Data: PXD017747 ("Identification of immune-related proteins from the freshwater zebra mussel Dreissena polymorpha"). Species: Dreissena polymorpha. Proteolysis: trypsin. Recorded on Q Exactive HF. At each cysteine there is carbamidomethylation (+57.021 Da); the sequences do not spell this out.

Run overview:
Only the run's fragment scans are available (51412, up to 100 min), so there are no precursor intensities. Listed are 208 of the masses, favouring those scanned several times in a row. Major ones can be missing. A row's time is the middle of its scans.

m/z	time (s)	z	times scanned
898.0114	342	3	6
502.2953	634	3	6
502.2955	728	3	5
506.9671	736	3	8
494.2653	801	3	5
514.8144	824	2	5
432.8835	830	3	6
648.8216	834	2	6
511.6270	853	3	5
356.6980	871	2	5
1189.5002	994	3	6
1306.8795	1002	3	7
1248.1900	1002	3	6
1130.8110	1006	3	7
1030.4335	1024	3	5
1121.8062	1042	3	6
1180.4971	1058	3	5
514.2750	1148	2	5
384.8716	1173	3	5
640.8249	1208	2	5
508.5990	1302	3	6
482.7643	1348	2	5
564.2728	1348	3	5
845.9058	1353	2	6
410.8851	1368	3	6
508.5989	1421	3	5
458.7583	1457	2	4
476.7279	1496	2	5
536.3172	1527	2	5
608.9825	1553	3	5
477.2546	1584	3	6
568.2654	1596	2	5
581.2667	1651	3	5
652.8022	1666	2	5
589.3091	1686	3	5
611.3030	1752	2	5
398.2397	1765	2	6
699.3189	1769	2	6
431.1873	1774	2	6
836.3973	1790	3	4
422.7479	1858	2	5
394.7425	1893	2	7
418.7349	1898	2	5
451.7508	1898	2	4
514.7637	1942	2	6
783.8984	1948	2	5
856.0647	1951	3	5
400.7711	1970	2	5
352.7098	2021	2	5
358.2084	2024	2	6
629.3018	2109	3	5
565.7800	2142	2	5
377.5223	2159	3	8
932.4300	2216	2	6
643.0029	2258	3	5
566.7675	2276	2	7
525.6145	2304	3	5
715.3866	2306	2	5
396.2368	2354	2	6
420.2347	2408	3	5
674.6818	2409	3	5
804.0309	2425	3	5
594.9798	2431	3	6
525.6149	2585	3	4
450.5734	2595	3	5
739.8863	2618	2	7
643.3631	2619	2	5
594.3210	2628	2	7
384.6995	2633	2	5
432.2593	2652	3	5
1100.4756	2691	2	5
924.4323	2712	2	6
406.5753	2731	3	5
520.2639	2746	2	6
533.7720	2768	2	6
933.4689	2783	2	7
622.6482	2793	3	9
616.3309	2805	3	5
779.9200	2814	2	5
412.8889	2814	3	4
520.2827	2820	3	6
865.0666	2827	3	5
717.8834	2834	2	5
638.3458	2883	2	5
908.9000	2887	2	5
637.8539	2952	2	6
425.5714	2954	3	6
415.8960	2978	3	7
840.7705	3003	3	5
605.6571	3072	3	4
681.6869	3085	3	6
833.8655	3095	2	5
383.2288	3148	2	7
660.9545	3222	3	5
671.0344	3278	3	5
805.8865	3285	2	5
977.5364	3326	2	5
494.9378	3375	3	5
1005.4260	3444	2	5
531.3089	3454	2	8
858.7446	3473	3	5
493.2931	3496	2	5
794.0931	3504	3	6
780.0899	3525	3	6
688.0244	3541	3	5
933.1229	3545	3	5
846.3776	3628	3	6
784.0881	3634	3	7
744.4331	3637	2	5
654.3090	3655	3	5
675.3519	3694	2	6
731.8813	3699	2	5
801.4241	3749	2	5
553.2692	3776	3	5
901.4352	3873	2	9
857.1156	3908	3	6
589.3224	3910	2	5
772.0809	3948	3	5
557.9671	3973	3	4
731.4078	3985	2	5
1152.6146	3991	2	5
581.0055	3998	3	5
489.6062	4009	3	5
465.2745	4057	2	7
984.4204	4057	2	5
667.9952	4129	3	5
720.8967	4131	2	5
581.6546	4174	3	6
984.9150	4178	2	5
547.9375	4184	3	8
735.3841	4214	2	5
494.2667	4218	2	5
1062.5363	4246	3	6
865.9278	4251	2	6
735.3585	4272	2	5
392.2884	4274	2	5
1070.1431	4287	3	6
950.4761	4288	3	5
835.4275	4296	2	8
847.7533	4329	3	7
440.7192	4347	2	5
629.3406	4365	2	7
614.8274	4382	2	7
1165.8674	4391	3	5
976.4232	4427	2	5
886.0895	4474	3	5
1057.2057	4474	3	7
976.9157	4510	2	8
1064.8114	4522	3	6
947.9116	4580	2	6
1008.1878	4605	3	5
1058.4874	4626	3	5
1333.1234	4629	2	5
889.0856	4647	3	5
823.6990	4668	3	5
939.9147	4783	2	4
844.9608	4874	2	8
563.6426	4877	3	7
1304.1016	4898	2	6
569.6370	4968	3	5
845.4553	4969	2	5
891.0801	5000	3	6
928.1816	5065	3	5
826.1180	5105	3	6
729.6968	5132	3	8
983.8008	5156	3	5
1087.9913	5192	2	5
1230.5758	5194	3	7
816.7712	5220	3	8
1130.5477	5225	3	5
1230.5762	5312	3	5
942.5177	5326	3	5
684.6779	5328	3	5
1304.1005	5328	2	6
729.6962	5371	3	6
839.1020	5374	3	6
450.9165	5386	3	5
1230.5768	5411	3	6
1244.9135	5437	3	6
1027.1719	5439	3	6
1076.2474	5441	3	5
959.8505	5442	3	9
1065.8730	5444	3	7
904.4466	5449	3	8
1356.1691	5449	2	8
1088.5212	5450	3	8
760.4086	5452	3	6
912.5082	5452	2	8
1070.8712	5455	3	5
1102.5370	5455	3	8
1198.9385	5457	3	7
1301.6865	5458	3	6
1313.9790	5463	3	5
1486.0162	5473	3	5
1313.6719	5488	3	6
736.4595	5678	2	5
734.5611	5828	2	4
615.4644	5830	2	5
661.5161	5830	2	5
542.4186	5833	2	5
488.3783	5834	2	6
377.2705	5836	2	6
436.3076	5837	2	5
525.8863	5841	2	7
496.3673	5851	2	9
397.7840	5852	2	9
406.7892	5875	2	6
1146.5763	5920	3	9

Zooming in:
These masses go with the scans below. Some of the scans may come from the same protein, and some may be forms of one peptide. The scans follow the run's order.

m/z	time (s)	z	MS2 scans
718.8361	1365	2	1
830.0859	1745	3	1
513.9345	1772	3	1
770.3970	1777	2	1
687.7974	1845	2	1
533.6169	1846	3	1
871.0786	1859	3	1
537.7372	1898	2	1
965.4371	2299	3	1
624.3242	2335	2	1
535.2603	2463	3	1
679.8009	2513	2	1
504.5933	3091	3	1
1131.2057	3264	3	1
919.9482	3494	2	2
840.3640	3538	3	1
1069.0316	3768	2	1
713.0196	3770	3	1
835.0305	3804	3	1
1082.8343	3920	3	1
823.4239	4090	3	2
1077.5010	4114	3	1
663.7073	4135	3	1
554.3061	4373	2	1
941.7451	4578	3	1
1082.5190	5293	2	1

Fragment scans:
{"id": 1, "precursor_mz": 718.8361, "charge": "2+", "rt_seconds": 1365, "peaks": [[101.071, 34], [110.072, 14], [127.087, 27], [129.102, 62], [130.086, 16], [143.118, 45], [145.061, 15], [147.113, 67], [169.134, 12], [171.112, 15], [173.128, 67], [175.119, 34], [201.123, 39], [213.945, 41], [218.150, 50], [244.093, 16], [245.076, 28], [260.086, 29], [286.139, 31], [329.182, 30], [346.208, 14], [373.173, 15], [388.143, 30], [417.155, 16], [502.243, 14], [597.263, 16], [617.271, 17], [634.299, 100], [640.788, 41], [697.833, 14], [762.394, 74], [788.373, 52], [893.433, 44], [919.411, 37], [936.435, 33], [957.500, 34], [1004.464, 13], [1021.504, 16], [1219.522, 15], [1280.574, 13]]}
Ion assignments: no ion series assigned
Leading candidate: not identified

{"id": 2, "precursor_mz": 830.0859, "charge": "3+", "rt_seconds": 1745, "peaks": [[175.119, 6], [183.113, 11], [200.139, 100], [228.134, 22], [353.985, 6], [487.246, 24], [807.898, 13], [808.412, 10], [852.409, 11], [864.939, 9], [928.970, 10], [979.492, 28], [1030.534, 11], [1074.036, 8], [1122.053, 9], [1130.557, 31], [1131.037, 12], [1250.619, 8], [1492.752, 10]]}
Ion assignments: 200.139 a(2), 228.134 b(2), 487.246 y(4), 852.409 y(8), 864.939 y(15)^2, 928.970 y(17)^2, 979.492 y(18)^2, 1130.557 y(21)^2, 1250.619 y(11), 1492.752 y(13)
Leading candidate: NINSTTGAHVELQRNPGPNPNEK isolated at M+1 90%

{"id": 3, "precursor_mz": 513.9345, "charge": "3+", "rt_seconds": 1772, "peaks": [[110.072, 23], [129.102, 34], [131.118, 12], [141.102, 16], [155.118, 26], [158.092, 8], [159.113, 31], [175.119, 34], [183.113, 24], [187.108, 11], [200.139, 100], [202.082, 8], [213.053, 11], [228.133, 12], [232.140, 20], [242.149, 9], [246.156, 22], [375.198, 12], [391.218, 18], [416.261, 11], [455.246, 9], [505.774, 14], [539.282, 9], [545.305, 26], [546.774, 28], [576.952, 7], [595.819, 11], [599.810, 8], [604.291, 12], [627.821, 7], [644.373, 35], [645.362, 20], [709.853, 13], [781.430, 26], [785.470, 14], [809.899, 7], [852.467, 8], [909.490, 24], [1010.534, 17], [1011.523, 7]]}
Ion assignments: 110.072 imm H, 158.092 y(1)-NH3, 175.119 y(1), 200.139 a(2), 202.082 internal NS, 228.133 b(2), 242.149 internal LQ, 391.218 y(6)^2, 416.261 y(3), 455.246 y(8)^2, 505.774 y(9)^2, 545.305 y(4), 599.810 y(11)^2, 644.373 y(5), 781.430 y(6), 852.467 y(7), 909.490 y(8), 1010.534 y(9)
Leading candidate: NINSTTGAHVELQR 99%

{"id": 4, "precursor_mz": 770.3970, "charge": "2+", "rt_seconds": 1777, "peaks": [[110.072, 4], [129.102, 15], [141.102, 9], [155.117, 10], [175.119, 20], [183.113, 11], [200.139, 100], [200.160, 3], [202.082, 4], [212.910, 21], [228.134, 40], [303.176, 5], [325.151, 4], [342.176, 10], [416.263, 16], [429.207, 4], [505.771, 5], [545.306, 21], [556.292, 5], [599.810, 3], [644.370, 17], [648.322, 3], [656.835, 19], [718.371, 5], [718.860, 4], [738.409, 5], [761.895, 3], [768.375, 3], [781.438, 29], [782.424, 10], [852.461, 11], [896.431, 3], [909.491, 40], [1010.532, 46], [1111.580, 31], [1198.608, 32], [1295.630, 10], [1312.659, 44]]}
Same neutral mass as scan 3, in a different charge state and at about the same time. The peaks in common include that scan's y(4), y(5), y(6), y(7), y(8), y(9), y(9)^2 and y(11)^2.
Ion assignments: 110.072 imm H, 175.119 y(1), 200.139 a(2), 202.082 internal NS, 228.134 b(2), 303.176 y(2), 325.151 b(3)-NH3, 342.176 b(3), 416.263 y(3), 429.207 b(4), 505.771 y(9)^2, 545.306 y(4), 556.292 y(10)^2, 599.810 y(11)^2, 644.370 y(5), 648.322 y(12)-NH3^2, 656.835 y(12)^2, 761.895 precursor-NH3^2, 781.438 y(6), 852.461 y(7), 896.431 b(9), 909.491 y(8), 1010.532 y(9), 1111.580 y(10), 1198.608 y(11), 1295.630 y(12)-NH3, 1312.659 y(12)
Leading candidate: NINSTTGAHVELQR 99%

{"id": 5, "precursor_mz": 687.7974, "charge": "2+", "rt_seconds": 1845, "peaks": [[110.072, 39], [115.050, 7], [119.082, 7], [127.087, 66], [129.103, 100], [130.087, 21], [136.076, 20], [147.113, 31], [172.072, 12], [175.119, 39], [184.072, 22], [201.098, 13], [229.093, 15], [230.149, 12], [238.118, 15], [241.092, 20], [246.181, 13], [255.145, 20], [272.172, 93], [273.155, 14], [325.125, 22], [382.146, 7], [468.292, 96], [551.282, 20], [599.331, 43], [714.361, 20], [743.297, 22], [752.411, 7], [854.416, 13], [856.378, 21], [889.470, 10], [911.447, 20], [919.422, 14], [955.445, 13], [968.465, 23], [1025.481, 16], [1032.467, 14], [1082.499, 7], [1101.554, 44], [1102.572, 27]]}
Ion assignments: 115.050 b(2), 172.072 b(3), 175.119 y(1), 201.098 a(4), 229.093 b(4), 255.145 y(2)-NH3, 272.172 y(2), 325.125 b(6)-H2O, 382.146 b(7)-H2O, 468.292 y(4), 599.331 y(5), 714.361 y(6), 854.416 y(8)-CH4SO, 911.447 y(9)-CH4SO, 968.465 y(10)-CH4SO, 1025.481 y(11)-CH4SO, 1032.467 y(10), 1082.499 y(12)-CH4SO
Leading candidate: GGGGGGGGGM[+15.9949]DMPVPR 99%

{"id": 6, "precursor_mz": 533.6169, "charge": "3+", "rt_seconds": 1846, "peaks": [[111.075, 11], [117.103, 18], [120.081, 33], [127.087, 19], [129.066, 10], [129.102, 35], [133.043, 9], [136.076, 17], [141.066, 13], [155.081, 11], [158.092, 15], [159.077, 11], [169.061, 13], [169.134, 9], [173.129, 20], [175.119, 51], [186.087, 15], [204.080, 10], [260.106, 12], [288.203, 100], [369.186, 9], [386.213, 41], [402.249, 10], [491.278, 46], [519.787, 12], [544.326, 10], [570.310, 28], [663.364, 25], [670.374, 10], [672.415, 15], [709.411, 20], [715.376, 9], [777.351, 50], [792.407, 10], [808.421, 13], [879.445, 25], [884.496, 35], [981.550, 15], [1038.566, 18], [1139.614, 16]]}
Ion assignments: 133.043 imm C(cam), 158.092 y(1)-NH3, 175.119 y(1), 260.106 b(2), 491.278 y(9)^2, 519.787 y(10)^2, 544.326 y(5), 570.310 y(11)^2, 670.374 y(13)^2, 672.415 y(6), 884.496 y(8), 981.550 y(9), 1038.566 y(10), 1139.614 y(11)
Leading candidate: VCSITGPPDKVQAAR 99%

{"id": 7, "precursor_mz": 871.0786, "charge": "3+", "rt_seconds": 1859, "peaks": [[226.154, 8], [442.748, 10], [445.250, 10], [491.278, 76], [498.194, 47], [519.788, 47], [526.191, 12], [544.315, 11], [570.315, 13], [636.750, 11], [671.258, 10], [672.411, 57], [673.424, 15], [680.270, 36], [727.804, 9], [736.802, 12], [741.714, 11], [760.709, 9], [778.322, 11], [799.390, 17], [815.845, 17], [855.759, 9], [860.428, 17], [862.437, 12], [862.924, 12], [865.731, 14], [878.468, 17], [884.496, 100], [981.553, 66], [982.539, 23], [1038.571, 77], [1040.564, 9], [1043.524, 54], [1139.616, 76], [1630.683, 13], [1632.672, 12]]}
Against scan 6, this peptide measures about 1012.39 Da heavier. Recurring here: that scan's y(6), y(8), y(9), y(9)^2, y(10), y(10)^2, y(11) and y(11)^2.
Ion assignments: 442.748 y(8)^2, 445.250 y(4), 491.278 y(9)^2, 498.194 b(9)-H2O^2, 519.788 y(10)^2, 526.191 b(5), 544.315 y(5), 570.315 y(11)^2, 636.750 b(11)^2, 671.258 b(12)-H2O^2, 672.411 y(6), 680.270 b(12)^2, 727.804 b(13)-H2O^2, 736.802 b(13)^2, 760.709 y(21)^3, 778.322 b(14)-H2O^2, 815.845 b(15)^2, 884.496 y(8), 981.553 y(9), 1038.571 y(10), 1043.524 y(19)^2, 1139.616 y(11), 1630.683 b(15)
Leading candidate: TDDGHSEDRVCSITGPPDKVQAAR 90%

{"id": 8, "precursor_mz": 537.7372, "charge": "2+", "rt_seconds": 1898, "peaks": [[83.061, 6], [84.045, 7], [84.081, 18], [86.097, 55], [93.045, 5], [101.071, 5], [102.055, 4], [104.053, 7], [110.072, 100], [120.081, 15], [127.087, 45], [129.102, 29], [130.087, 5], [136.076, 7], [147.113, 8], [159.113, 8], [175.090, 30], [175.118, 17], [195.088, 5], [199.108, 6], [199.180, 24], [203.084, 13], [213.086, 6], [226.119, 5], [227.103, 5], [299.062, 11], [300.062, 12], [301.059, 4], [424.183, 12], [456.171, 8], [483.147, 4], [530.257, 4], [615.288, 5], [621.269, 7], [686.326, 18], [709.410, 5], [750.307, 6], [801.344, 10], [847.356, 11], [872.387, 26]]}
Ion assignments: 104.053 imm M, 136.076 imm Y, 175.090 a(2), 175.118 y(1), 203.084 b(2), 615.288 y(4), 686.326 y(5), 801.344 y(6), 872.387 y(7)
Leading candidate: AMADANYYR 99%

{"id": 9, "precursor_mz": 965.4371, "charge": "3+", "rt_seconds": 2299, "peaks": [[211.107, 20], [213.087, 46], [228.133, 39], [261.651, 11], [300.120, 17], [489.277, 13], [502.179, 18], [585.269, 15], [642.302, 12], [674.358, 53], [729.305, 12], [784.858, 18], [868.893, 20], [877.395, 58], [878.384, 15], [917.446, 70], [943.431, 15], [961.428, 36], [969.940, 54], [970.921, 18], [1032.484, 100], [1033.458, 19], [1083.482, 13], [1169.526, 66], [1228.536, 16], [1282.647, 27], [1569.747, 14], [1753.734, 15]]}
Ion assignments: 211.107 b(2)-NH3, 213.087 internal PD, 228.133 b(2), 300.120 internal PDS, 489.277 y(4), 502.179 internal PDSSD, 585.269 y(10)^2, 674.358 y(6), 729.305 b(7), 784.858 y(14)^2, 868.893 y(16)-NH3^2, 877.395 y(16)^2, 917.446 y(8), 961.428 y(18)-NH3^2, 969.940 y(18)^2, 1032.484 y(9), 1169.526 y(10)
Leading candidate: LNPDSSDNLGQGQGNDLHDNEGQSLNR 90%

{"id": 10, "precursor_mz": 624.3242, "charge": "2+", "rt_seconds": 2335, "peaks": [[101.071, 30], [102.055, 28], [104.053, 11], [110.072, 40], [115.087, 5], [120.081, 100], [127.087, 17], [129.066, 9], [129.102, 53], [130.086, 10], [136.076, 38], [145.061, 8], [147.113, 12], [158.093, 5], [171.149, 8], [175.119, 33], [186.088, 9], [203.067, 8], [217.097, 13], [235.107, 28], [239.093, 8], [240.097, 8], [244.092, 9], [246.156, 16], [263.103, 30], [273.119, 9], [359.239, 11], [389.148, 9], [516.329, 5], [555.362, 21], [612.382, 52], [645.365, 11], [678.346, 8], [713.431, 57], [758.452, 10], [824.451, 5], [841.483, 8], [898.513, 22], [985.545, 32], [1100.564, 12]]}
Ion assignments: 101.071 imm Q, 120.081 imm F, 145.061 internal SG, 158.093 y(1)-NH3, 175.119 y(1), 186.088 internal GQ, 203.067 internal DS, 235.107 a(2), 246.156 y(2), 263.103 b(2), 273.119 internal SGQ, 359.239 y(3), 389.148 b(4)-H2O, 555.362 y(5), 612.382 y(6), 713.431 y(7), 824.451 y(8)-NH3, 841.483 y(8), 898.513 y(9), 985.545 y(10), 1100.564 y(11)
Leading candidate: FDSGQTGPVIAR 99%

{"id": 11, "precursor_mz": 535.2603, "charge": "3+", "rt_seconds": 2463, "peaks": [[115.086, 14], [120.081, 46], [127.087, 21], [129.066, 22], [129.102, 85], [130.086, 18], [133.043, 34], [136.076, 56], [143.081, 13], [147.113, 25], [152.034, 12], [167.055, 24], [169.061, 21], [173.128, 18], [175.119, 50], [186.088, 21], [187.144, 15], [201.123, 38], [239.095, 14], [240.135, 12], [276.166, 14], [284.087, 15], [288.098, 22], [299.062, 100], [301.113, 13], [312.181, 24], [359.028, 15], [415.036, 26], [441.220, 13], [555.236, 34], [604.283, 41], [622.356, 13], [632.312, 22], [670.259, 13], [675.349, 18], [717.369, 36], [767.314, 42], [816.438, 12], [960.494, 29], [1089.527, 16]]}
Ion assignments: 136.076 imm Y, 169.061 b(2)-NH3, 175.119 y(1), 186.088 b(2), 284.087 b(3)-NH3, 301.113 b(3), 312.181 y(2), 441.220 y(3), 604.283 y(4), 717.369 y(5), 816.438 y(6), 960.494 y(8), 1089.527 y(9)
Leading candidate: GQDLTEGSVIYEHR 99%

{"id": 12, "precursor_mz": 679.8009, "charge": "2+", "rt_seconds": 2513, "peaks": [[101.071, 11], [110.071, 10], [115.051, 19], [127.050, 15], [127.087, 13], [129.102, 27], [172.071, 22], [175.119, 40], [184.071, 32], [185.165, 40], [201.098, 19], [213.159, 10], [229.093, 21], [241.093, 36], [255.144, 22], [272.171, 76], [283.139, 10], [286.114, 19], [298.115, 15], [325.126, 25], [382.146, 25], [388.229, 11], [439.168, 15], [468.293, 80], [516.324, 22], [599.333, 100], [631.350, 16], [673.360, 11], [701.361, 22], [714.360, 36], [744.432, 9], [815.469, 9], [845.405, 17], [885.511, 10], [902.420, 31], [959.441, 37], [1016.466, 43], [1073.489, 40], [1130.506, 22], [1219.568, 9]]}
Relative to scan 5, this peptide measures about 15.99 Da lighter. The peaks in common include scan 5's b(2), b(3), b(4), y(1), y(2), y(4), y(5) and y(6). Moved by the same mass: that scan's y(10) to 1016.466.
Ion assignments: 115.051 b(2), 172.071 b(3), 175.119 y(1), 201.098 a(4), 229.093 b(4), 255.144 y(2)-NH3, 272.171 y(2), 286.114 b(5), 325.126 b(6)-H2O, 382.146 b(7)-H2O, 439.168 b(8)-H2O, 468.293 y(4), 599.333 y(5), 714.360 y(6), 845.405 y(7), 902.420 y(8), 959.441 y(9), 1016.466 y(10), 1073.489 y(11), 1130.506 y(12)
Leading candidate: GGGGGGGGGMDMPVPR 99%

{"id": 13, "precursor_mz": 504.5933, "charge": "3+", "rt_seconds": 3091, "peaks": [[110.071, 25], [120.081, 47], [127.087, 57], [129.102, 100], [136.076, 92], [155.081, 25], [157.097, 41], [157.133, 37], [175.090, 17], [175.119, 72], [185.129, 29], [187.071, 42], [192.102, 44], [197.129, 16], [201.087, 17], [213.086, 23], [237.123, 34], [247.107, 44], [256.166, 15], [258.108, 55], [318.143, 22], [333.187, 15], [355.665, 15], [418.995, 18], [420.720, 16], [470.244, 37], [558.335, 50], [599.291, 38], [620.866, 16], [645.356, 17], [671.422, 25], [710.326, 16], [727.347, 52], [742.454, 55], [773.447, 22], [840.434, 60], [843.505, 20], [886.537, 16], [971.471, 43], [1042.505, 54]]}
Ion assignments: 110.071 imm H, 129.102 a(2), 157.097 b(2), 157.133 internal AL-CO, 175.119 y(1), 185.129 internal AL, 187.071 internal GE, 201.087 internal EA, 256.166 internal ALA, 258.108 internal QE, 333.187 y(3), 355.665 y(6)-NH3^2, 420.720 y(7)^2, 470.244 y(4), 599.291 y(5), 710.326 y(6)-NH3, 727.347 y(6), 840.434 y(7), 971.471 y(8)
Leading candidate: VGEALAMLQEHASR 99%

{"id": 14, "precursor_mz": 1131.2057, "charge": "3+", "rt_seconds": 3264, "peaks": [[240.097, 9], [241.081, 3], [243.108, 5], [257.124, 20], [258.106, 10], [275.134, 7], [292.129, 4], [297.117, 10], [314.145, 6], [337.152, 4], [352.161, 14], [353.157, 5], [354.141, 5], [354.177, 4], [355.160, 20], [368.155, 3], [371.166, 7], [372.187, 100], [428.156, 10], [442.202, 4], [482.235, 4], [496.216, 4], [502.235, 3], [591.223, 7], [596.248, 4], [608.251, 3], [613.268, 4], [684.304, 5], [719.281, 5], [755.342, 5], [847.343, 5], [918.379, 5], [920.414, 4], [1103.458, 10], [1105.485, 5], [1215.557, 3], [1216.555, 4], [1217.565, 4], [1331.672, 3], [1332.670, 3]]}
Ion assignments: 240.097 b(2)-NH3, 243.108 internal GGQ, 257.124 b(2), 258.106 y(2)-NH3, 275.134 y(2), 292.129 internal YQ, 297.117 b(3)-NH3, 314.145 b(3), 354.177 y(3)-H2O, 355.160 y(3)-NH3, 371.166 internal GGQQ, 372.187 y(3), 428.156 b(4)-NH3, 442.202 internal QQAN, 482.235 y(4)-H2O, 591.223 b(5)-NH3, 608.251 b(5), 719.281 b(6)-NH3, 847.343 b(7)-NH3, 918.379 b(8)-NH3, 1103.458 b(10)-NH3, 1215.557 b(11)-H2O, 1216.555 b(11)-H2O isotope, 1217.565 b(11)-H2O 2nd isotope
Leading candidate: QQGMYQQANAILAQHQQQQAAAGGQQGGQPQQ 60%; else something else 40%

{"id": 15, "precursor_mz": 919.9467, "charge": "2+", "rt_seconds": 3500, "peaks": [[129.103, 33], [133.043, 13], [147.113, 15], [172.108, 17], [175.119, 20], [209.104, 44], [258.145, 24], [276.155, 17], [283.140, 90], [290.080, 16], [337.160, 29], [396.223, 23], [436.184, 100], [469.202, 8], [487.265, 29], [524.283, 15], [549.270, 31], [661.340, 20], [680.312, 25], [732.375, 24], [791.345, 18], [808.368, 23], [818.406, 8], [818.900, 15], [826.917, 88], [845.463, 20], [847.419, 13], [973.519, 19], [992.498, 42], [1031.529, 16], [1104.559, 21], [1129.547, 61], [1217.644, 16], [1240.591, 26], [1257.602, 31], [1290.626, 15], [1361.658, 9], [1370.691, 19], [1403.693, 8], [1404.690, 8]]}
Ion assignments: 129.103 y(1)-H2O, 133.043 imm C(cam), 147.113 y(1), 209.104 internal HA, 258.145 y(2)-H2O, 276.155 y(2), 283.140 internal PGQ, 290.080 internal CE, 337.160 internal QHA, 396.223 internal PGQI, 436.184 y(3), 469.202 b(5), 524.283 internal PGQIQ, 549.270 y(4), 661.340 internal PGQIQH, 680.312 y(5), 791.345 y(6)-NH3, 808.368 y(6), 818.406 y(14)-NH3^2, 826.917 y(14)^2, 992.498 y(8), 1031.529 b(10), 1129.547 y(9), 1240.591 y(10)-NH3, 1257.602 y(10), 1290.626 b(12), 1370.691 y(11), 1403.693 b(13), 1404.690 b(13) isotope
Leading candidate: GEPGQIQHAIQMICEK 99%

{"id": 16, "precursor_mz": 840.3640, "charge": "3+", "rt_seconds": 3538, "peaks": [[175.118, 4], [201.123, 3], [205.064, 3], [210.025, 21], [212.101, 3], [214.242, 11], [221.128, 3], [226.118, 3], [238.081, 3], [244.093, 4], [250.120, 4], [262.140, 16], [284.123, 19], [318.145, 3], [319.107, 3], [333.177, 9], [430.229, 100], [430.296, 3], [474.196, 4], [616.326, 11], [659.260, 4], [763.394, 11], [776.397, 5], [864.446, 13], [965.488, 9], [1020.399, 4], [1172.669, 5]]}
Ion assignments: 205.064 b(2), 212.101 internal GGP, 244.093 internal QD, 262.140 y(2), 284.123 internal PAD, 319.107 b(4), 333.177 y(3), 430.229 y(4), 474.196 internal PGGFD, 616.326 y(6), 659.260 b(8)-H2O, 763.394 y(7), 864.446 y(8), 965.488 y(9)
Leading candidate: GM[+15.9949]GGPGGFDGGNYQDQTTFSVPADK 90%

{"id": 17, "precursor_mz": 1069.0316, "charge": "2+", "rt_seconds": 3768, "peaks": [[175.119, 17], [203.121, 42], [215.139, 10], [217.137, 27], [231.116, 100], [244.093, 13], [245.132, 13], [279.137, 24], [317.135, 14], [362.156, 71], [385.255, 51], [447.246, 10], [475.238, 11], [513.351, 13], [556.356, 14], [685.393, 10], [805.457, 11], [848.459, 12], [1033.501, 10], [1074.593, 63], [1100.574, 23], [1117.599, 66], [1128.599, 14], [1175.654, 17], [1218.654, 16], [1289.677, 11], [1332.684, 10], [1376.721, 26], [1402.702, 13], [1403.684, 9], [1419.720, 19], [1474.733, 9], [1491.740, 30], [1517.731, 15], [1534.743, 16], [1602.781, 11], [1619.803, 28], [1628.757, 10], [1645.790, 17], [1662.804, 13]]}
Ion assignments: 175.119 y(1), 203.121 a(2), 217.137 internal MI-CO, 231.116 b(2), 244.093 internal QD, 245.132 internal MI, 362.156 b(3), 385.255 y(3), 447.246 a(4), 475.238 b(4), 556.356 y(4), 685.393 y(5), 848.459 y(6), 1100.574 y(9)-NH3, 1117.599 y(9), 1218.654 y(10), 1332.684 y(11), 1402.702 y(12)-NH3, 1419.720 y(12), 1517.731 y(13)-NH3, 1534.743 y(13), 1645.790 y(14)-NH3, 1662.804 y(14)
Leading candidate: MVMIQDSNTPTAYEK[+43.0058]PLR 90%

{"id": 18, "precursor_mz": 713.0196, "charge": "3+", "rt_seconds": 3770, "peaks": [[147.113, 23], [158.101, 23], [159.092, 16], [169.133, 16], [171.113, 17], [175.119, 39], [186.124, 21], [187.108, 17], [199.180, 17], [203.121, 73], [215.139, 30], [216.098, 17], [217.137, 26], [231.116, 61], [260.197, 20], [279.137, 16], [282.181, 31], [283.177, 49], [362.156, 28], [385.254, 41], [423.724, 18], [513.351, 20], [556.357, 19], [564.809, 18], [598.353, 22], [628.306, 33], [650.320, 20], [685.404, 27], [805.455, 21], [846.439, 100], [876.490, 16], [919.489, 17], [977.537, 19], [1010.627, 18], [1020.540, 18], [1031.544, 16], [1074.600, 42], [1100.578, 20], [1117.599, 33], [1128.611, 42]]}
Same neutral mass as scan 17, at another charge and at about the same time. Recurring here: scan 17's b(2), b(3), y(1), y(3), y(4), y(5) and y(9).
Ion assignments: 175.119 y(1), 203.121 a(2), 231.116 b(2), 362.156 b(3), 385.254 y(3), 556.357 y(4), 685.404 y(5), 919.489 y(7), 1020.540 y(8), 1100.578 y(9)-NH3, 1117.599 y(9)
Leading candidate: MVMIQDSNTPTAYEK[+43.0058]PLR 55%; else something else 45%

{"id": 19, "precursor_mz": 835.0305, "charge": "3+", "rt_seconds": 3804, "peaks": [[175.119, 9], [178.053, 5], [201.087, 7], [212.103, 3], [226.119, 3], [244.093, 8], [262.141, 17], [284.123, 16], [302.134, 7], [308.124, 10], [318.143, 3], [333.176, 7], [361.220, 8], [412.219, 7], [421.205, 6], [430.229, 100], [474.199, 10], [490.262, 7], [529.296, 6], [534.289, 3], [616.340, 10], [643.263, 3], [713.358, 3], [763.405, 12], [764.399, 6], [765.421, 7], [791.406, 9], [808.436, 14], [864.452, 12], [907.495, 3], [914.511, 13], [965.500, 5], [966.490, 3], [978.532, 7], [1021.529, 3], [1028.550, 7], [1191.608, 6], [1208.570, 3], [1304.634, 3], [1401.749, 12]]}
Relative to scan 16, this peptide measures about 16.00 Da lighter. The peaks in common include that scan's y(2), y(3), y(4), y(6), y(7), y(8) and y(9).
Ion assignments: 212.103 internal GGP, 244.093 internal QD, 262.141 y(2), 333.176 y(3), 412.219 y(4)-H2O, 430.229 y(4), 474.199 internal PGGFD, 529.296 y(5), 616.340 y(6), 643.263 b(8)-H2O, 763.405 y(7), 864.452 y(8), 965.500 y(9), 1208.570 y(11)
Leading candidate: GMGGPGGFDGGNYQDQTTFSVPADK 90%

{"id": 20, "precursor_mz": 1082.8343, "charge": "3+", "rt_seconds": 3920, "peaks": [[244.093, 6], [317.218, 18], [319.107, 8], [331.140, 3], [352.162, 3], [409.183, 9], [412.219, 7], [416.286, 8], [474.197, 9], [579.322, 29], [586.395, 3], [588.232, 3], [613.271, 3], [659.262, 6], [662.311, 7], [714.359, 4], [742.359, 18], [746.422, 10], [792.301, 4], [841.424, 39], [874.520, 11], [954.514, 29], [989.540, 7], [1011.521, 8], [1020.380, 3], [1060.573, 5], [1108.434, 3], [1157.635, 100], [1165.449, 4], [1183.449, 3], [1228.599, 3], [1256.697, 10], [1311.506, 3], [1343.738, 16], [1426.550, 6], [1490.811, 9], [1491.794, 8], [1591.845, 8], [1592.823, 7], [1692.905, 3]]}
Compared with scan 16, the neutral mass is about 727.41 Da heavier. The peaks in common include that scan's b(4). Moved by the same mass: that scan's y(2) to 989.540 (y(9) here), y(3) to 1060.573 (y(10) here), y(4) to 1157.635 (y(11) here), y(6) to 1343.738 (y(13) here), y(7) to 1490.811 (y(14) here).
Ion assignments: 244.093 internal QD, 317.218 y(3), 319.107 b(4), 352.162 b(5)-CH4SO, 409.183 b(6)-CH4SO, 412.219 internal PADK, 416.286 y(4), 474.197 internal PGGFD, 579.322 y(11)^2, 586.395 y(6), 613.271 b(8)-CH4SO, 659.262 b(8)-H2O, 746.422 y(7), 792.301 b(9), 874.520 y(8), 989.540 y(9), 1020.380 b(12), 1060.573 y(10), 1157.635 y(11), 1165.449 b(13)-H2O, 1183.449 b(13), 1256.697 y(12), 1311.506 b(14), 1343.738 y(13), 1426.550 b(15), 1490.811 y(14), 1591.845 y(15), 1692.905 y(16)
Leading candidate: GM[+15.9949]GGPGGFDGGNYQDQTTFSVPADKCGLVIGK 99%

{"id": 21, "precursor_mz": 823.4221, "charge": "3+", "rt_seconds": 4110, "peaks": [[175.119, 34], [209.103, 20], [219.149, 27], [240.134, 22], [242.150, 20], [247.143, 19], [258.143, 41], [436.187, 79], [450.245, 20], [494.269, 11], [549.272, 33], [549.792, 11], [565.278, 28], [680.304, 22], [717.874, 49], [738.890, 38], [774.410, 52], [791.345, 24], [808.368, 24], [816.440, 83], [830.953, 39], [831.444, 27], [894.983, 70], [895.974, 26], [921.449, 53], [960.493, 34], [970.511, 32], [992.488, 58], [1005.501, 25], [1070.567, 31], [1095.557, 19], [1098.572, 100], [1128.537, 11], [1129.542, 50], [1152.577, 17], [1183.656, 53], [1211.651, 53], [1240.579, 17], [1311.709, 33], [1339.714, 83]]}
Compared with scan 15, this peptide measures about 629.37 Da heavier. Shared peaks include that scan's y(3), y(4), y(5), y(6), y(8) and y(9). Shifted by that mass: scan 15's b(5) to 1098.572 (b(10) here).
Ion assignments: 209.103 internal HA, 219.149 a(2), 242.150 internal QI, 247.143 b(2), 258.143 y(2)-H2O, 436.187 y(3), 450.245 internal IQHA, 549.272 y(4), 549.792 b(10)^2, 565.278 y(9)^2, 680.304 y(5), 738.890 b(13)^2, 774.410 b(14)^2, 791.345 y(6)-NH3, 808.368 y(6), 816.440 b(7), 830.953 b(15)^2, 894.983 b(16)^2, 921.449 y(7), 960.493 b(17)^2, 970.511 b(9), 992.488 y(8), 1098.572 b(10), 1129.542 y(9), 1152.577 b(20)-H2O^2, 1183.656 a(11), 1211.651 b(11), 1240.579 y(10)-NH3, 1311.709 a(12), 1339.714 b(12)
Leading candidate: VFNIRGEPGQIQHAIQMICEK 99%

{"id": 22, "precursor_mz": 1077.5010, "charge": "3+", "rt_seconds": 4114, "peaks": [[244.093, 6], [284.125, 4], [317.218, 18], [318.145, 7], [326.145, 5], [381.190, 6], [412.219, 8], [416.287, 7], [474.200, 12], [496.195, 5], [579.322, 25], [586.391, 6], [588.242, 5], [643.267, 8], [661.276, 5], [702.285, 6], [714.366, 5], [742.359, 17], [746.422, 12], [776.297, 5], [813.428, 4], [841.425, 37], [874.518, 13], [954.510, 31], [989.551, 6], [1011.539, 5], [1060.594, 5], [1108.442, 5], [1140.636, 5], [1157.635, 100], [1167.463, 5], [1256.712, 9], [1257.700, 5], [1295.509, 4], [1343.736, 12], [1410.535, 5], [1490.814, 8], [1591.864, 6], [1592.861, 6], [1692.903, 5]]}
Relative to scan 20, this peptide measures about 16.00 Da lighter. The peaks in common include that scan's y(10), y(11), y(11)^2, y(12), y(13), y(14), y(15) and y(16). Moved by the same mass: that scan's b(9) to 776.297, b(13) to 1167.463, b(14) to 1295.509, b(15) to 1410.535.
Ion assignments: 244.093 internal QD, 284.125 internal PAD, 317.218 y(3), 412.219 internal PADK, 416.287 y(4), 474.200 internal PGGFD, 496.195 b(7)-H2O, 579.322 y(11)^2, 586.391 y(6), 643.267 b(8)-H2O, 661.276 b(8), 746.422 y(7), 776.297 b(9), 874.518 y(8), 989.551 y(9), 1060.594 y(10), 1157.635 y(11), 1167.463 b(13), 1256.712 y(12), 1295.509 b(14), 1343.736 y(13), 1410.535 b(15), 1490.814 y(14), 1591.864 y(15), 1592.861 y(15) isotope, 1692.903 y(16)
Leading candidate: GMGGPGGFDGGNYQDQTTFSVPADKCGLVIGK 99%

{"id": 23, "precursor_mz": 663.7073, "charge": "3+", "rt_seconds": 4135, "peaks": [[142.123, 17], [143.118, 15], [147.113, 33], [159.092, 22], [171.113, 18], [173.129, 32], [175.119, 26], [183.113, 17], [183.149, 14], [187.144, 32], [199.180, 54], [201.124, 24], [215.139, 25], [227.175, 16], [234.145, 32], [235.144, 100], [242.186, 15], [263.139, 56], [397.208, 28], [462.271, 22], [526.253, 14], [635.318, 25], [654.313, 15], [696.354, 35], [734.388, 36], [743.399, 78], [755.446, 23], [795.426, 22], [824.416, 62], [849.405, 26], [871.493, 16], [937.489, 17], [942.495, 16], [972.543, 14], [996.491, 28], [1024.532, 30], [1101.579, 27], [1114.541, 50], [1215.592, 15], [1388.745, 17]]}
Ion assignments: 143.118 internal LG-CO, 147.113 y(1), 171.113 internal LG, 173.129 internal LS-CO, 183.113 internal LS-H2O, 201.124 internal LS, 234.145 y(2), 235.144 a(2), 242.186 internal LK, 263.139 b(2), 397.208 y(3), 462.271 internal PPGPL, 526.253 y(4), 654.313 y(5), 743.399 y(14)^2, 755.446 b(7), 824.416 y(7), 1024.532 y(9), 1388.745 y(13)
Leading candidate: VYLKPPGPLSLGLQEYSK 99%

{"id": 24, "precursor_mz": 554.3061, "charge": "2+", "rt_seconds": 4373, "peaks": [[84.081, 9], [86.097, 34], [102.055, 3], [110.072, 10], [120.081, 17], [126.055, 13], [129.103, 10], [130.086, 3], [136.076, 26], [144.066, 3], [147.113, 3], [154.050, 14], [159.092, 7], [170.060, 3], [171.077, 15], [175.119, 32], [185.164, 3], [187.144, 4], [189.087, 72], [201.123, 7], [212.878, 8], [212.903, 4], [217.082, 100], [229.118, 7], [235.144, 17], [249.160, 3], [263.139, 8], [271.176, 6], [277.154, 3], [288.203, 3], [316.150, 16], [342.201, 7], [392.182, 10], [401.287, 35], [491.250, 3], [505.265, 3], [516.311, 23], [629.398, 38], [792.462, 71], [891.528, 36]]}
Ion assignments: 86.097 imm L/I, 102.055 imm E, 136.076 imm Y, 175.119 y(1), 189.087 a(2), 201.123 internal EV-CO, 217.082 b(2), 229.118 internal EV, 235.144 internal VY-CO, 249.160 internal YL-CO, 263.139 internal VY, 271.176 y(2)-NH3, 277.154 internal YL, 288.203 y(2), 316.150 b(3), 342.201 internal LDL, 392.182 internal EVY, 401.287 y(3), 491.250 internal VYLD, 505.265 internal EVYL, 516.311 y(4), 629.398 y(5), 792.462 y(6), 891.528 y(7)
Leading candidate: SEVYLDLLR 99%

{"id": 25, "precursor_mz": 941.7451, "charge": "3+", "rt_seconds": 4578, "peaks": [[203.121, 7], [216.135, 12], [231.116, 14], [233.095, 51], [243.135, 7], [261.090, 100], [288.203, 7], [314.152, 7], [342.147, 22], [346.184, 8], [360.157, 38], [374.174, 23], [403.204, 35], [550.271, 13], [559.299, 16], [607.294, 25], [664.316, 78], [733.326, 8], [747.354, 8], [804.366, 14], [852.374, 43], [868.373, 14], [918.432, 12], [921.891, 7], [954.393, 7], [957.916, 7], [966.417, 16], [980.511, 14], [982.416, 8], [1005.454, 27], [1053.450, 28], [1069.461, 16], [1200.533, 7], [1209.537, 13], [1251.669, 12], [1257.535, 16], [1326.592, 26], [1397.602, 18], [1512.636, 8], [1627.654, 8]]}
Ion assignments: 203.121 internal MV-CO, 216.135 internal SK, 231.116 internal MV, 233.095 a(2), 243.135 internal EL, 261.090 b(2), 342.147 b(3)-H2O, 346.184 y(4), 360.157 b(3), 374.174 internal MEL, 403.204 y(5), 550.271 y(6), 607.294 y(7), 664.316 y(8), 733.326 b(6), 852.374 y(10), 966.417 y(11), 1053.450 y(12), 1200.533 y(13), 1257.535 y(14), 1397.602 y(16)-CH4SO, 1512.636 y(17)-CH4SO, 1627.654 y(18)-CH4SO
Leading candidate: EMVMELLASKDDGM[+15.9949]GFSNGMGGFGGGGR 85%; else something else 15%

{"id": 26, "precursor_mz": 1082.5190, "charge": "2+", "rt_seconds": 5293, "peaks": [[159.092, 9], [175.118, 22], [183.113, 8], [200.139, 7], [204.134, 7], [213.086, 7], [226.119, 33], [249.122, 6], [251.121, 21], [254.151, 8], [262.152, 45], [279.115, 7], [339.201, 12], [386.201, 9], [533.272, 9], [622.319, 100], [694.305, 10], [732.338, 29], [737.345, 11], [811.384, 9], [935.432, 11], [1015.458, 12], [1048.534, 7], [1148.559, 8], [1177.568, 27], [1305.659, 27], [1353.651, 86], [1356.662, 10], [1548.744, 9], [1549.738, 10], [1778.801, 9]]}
Ion assignments: 204.134 y(2), 213.086 internal DP, 226.119 internal PQ, 251.121 a(2), 279.115 b(2), 339.201 internal IPQ, 386.201 internal GTNI, 622.319 y(6), 732.338 internal PQIFMD, 737.345 y(7), 811.384 b(7), 1015.458 y(9), 1353.651 y(12)
Leading candidate: MFFGTNIPQIFMDPSSFGK 90%

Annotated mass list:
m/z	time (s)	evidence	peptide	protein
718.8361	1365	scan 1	unlabelled	-
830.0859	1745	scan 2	NINSTTGAHVELQRNPGPNPNEK isolated at M+1	K Homology domain-containing protein (A0A9D4FE32)
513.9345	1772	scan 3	NINSTTGAHVELQR	K Homology domain-containing protein (A0A9D4FE32)
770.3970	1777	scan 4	NINSTTGAHVELQR	K Homology domain-containing protein (A0A9D4FE32)
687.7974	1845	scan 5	GGGGGGGGGM[+15.9949]DMPVPR	K Homology domain-containing protein (A0A9D4FE32)
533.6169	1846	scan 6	VCSITGPPDKVQAAR	K Homology domain-containing protein (A0A9D4FE32)
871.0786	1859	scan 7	TDDGHSEDRVCSITGPPDKVQAAR	K Homology domain-containing protein (A0A9D4FE32)
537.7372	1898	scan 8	AMADANYYR	Band 7 domain-containing protein (A0A9D4M980)
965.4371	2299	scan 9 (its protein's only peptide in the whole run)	LNPDSSDNLGQGQGNDLHDNEGQSLNR	Uncharacterized protein (A0A9D4HD96) (rests on one peptide)
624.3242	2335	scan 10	FDSGQTGPVIAR	CNH domain-containing protein (A0A9D4KZR8)
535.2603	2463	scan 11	GQDLTEGSVIYEHR	CNH domain-containing protein (A0A9D4KZR8)
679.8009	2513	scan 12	GGGGGGGGGMDMPVPR	K Homology domain-containing protein (A0A9D4FE32)
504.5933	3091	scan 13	VGEALAMLQEHASR	CNH domain-containing protein (A0A9D4KZR8)
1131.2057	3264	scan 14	QQGMYQQANAILAQHQQQQAAAGGQQGGQPQQ (uncertain)	K Homology domain-containing protein (A0A9D4FE32), if the peptide is right
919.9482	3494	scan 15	GEPGQIQHAIQMICEK	K Homology domain-containing protein (A0A9D4FE32)
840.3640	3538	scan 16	GM[+15.9949]GGPGGFDGGNYQDQTTFSVPADK	K Homology domain-containing protein (A0A9D4FE32)
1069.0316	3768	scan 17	MVMIQDSNTPTAYEK[+43.0058]PLR	K Homology domain-containing protein (A0A9D4FE32)
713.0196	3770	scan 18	MVMIQDSNTPTAYEK[+43.0058]PLR (uncertain)	K Homology domain-containing protein (A0A9D4FE32), if the peptide is right
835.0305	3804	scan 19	GMGGPGGFDGGNYQDQTTFSVPADK	K Homology domain-containing protein (A0A9D4FE32)
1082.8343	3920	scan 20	GM[+15.9949]GGPGGFDGGNYQDQTTFSVPADKCGLVIGK	K Homology domain-containing protein (A0A9D4FE32)
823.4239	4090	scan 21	VFNIRGEPGQIQHAIQMICEK	K Homology domain-containing protein (A0A9D4FE32)
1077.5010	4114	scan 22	GMGGPGGFDGGNYQDQTTFSVPADKCGLVIGK	K Homology domain-containing protein (A0A9D4FE32)
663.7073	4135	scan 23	VYLKPPGPLSLGLQEYSK	CNH domain-containing protein (A0A9D4KZR8)
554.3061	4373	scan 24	SEVYLDLLR	CNH domain-containing protein (A0A9D4KZR8)
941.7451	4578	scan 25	EMVMELLASKDDGM[+15.9949]GFSNGMGGFGGGGR	K Homology domain-containing protein (A0A9D4FE32)
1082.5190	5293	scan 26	MFFGTNIPQIFMDPSSFGK	Band 7 domain-containing protein (A0A9D4M980)

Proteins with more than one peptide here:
- Scans 2, 3, 4, 5, 6, 7, 12, 15, 16, 17, 19, 20, 21, 22 and 25: 11 peptides of K Homology domain-containing protein (DPMN_150610, A0A9D4FE32). These scans cover residues 228-245, 258-301, 330-353, 400-431 and 438-481 of its 669 residues. Scans 14 and 18 may belong here too.
- Scans 8 and 26: 2 peptides of Band 7 domain-containing protein (DPMN_035263, A0A9D4M980). These scans cover residues 273-281 and 312-330 of its 342 residues.
- Scans 10, 11, 13, 23 and 24: 5 peptides of CNH domain-containing protein (DPMN_090461, A0A9D4KZR8). These scans cover residues 199-210, 426-439, 731-757 and 763-776 of its 850 residues.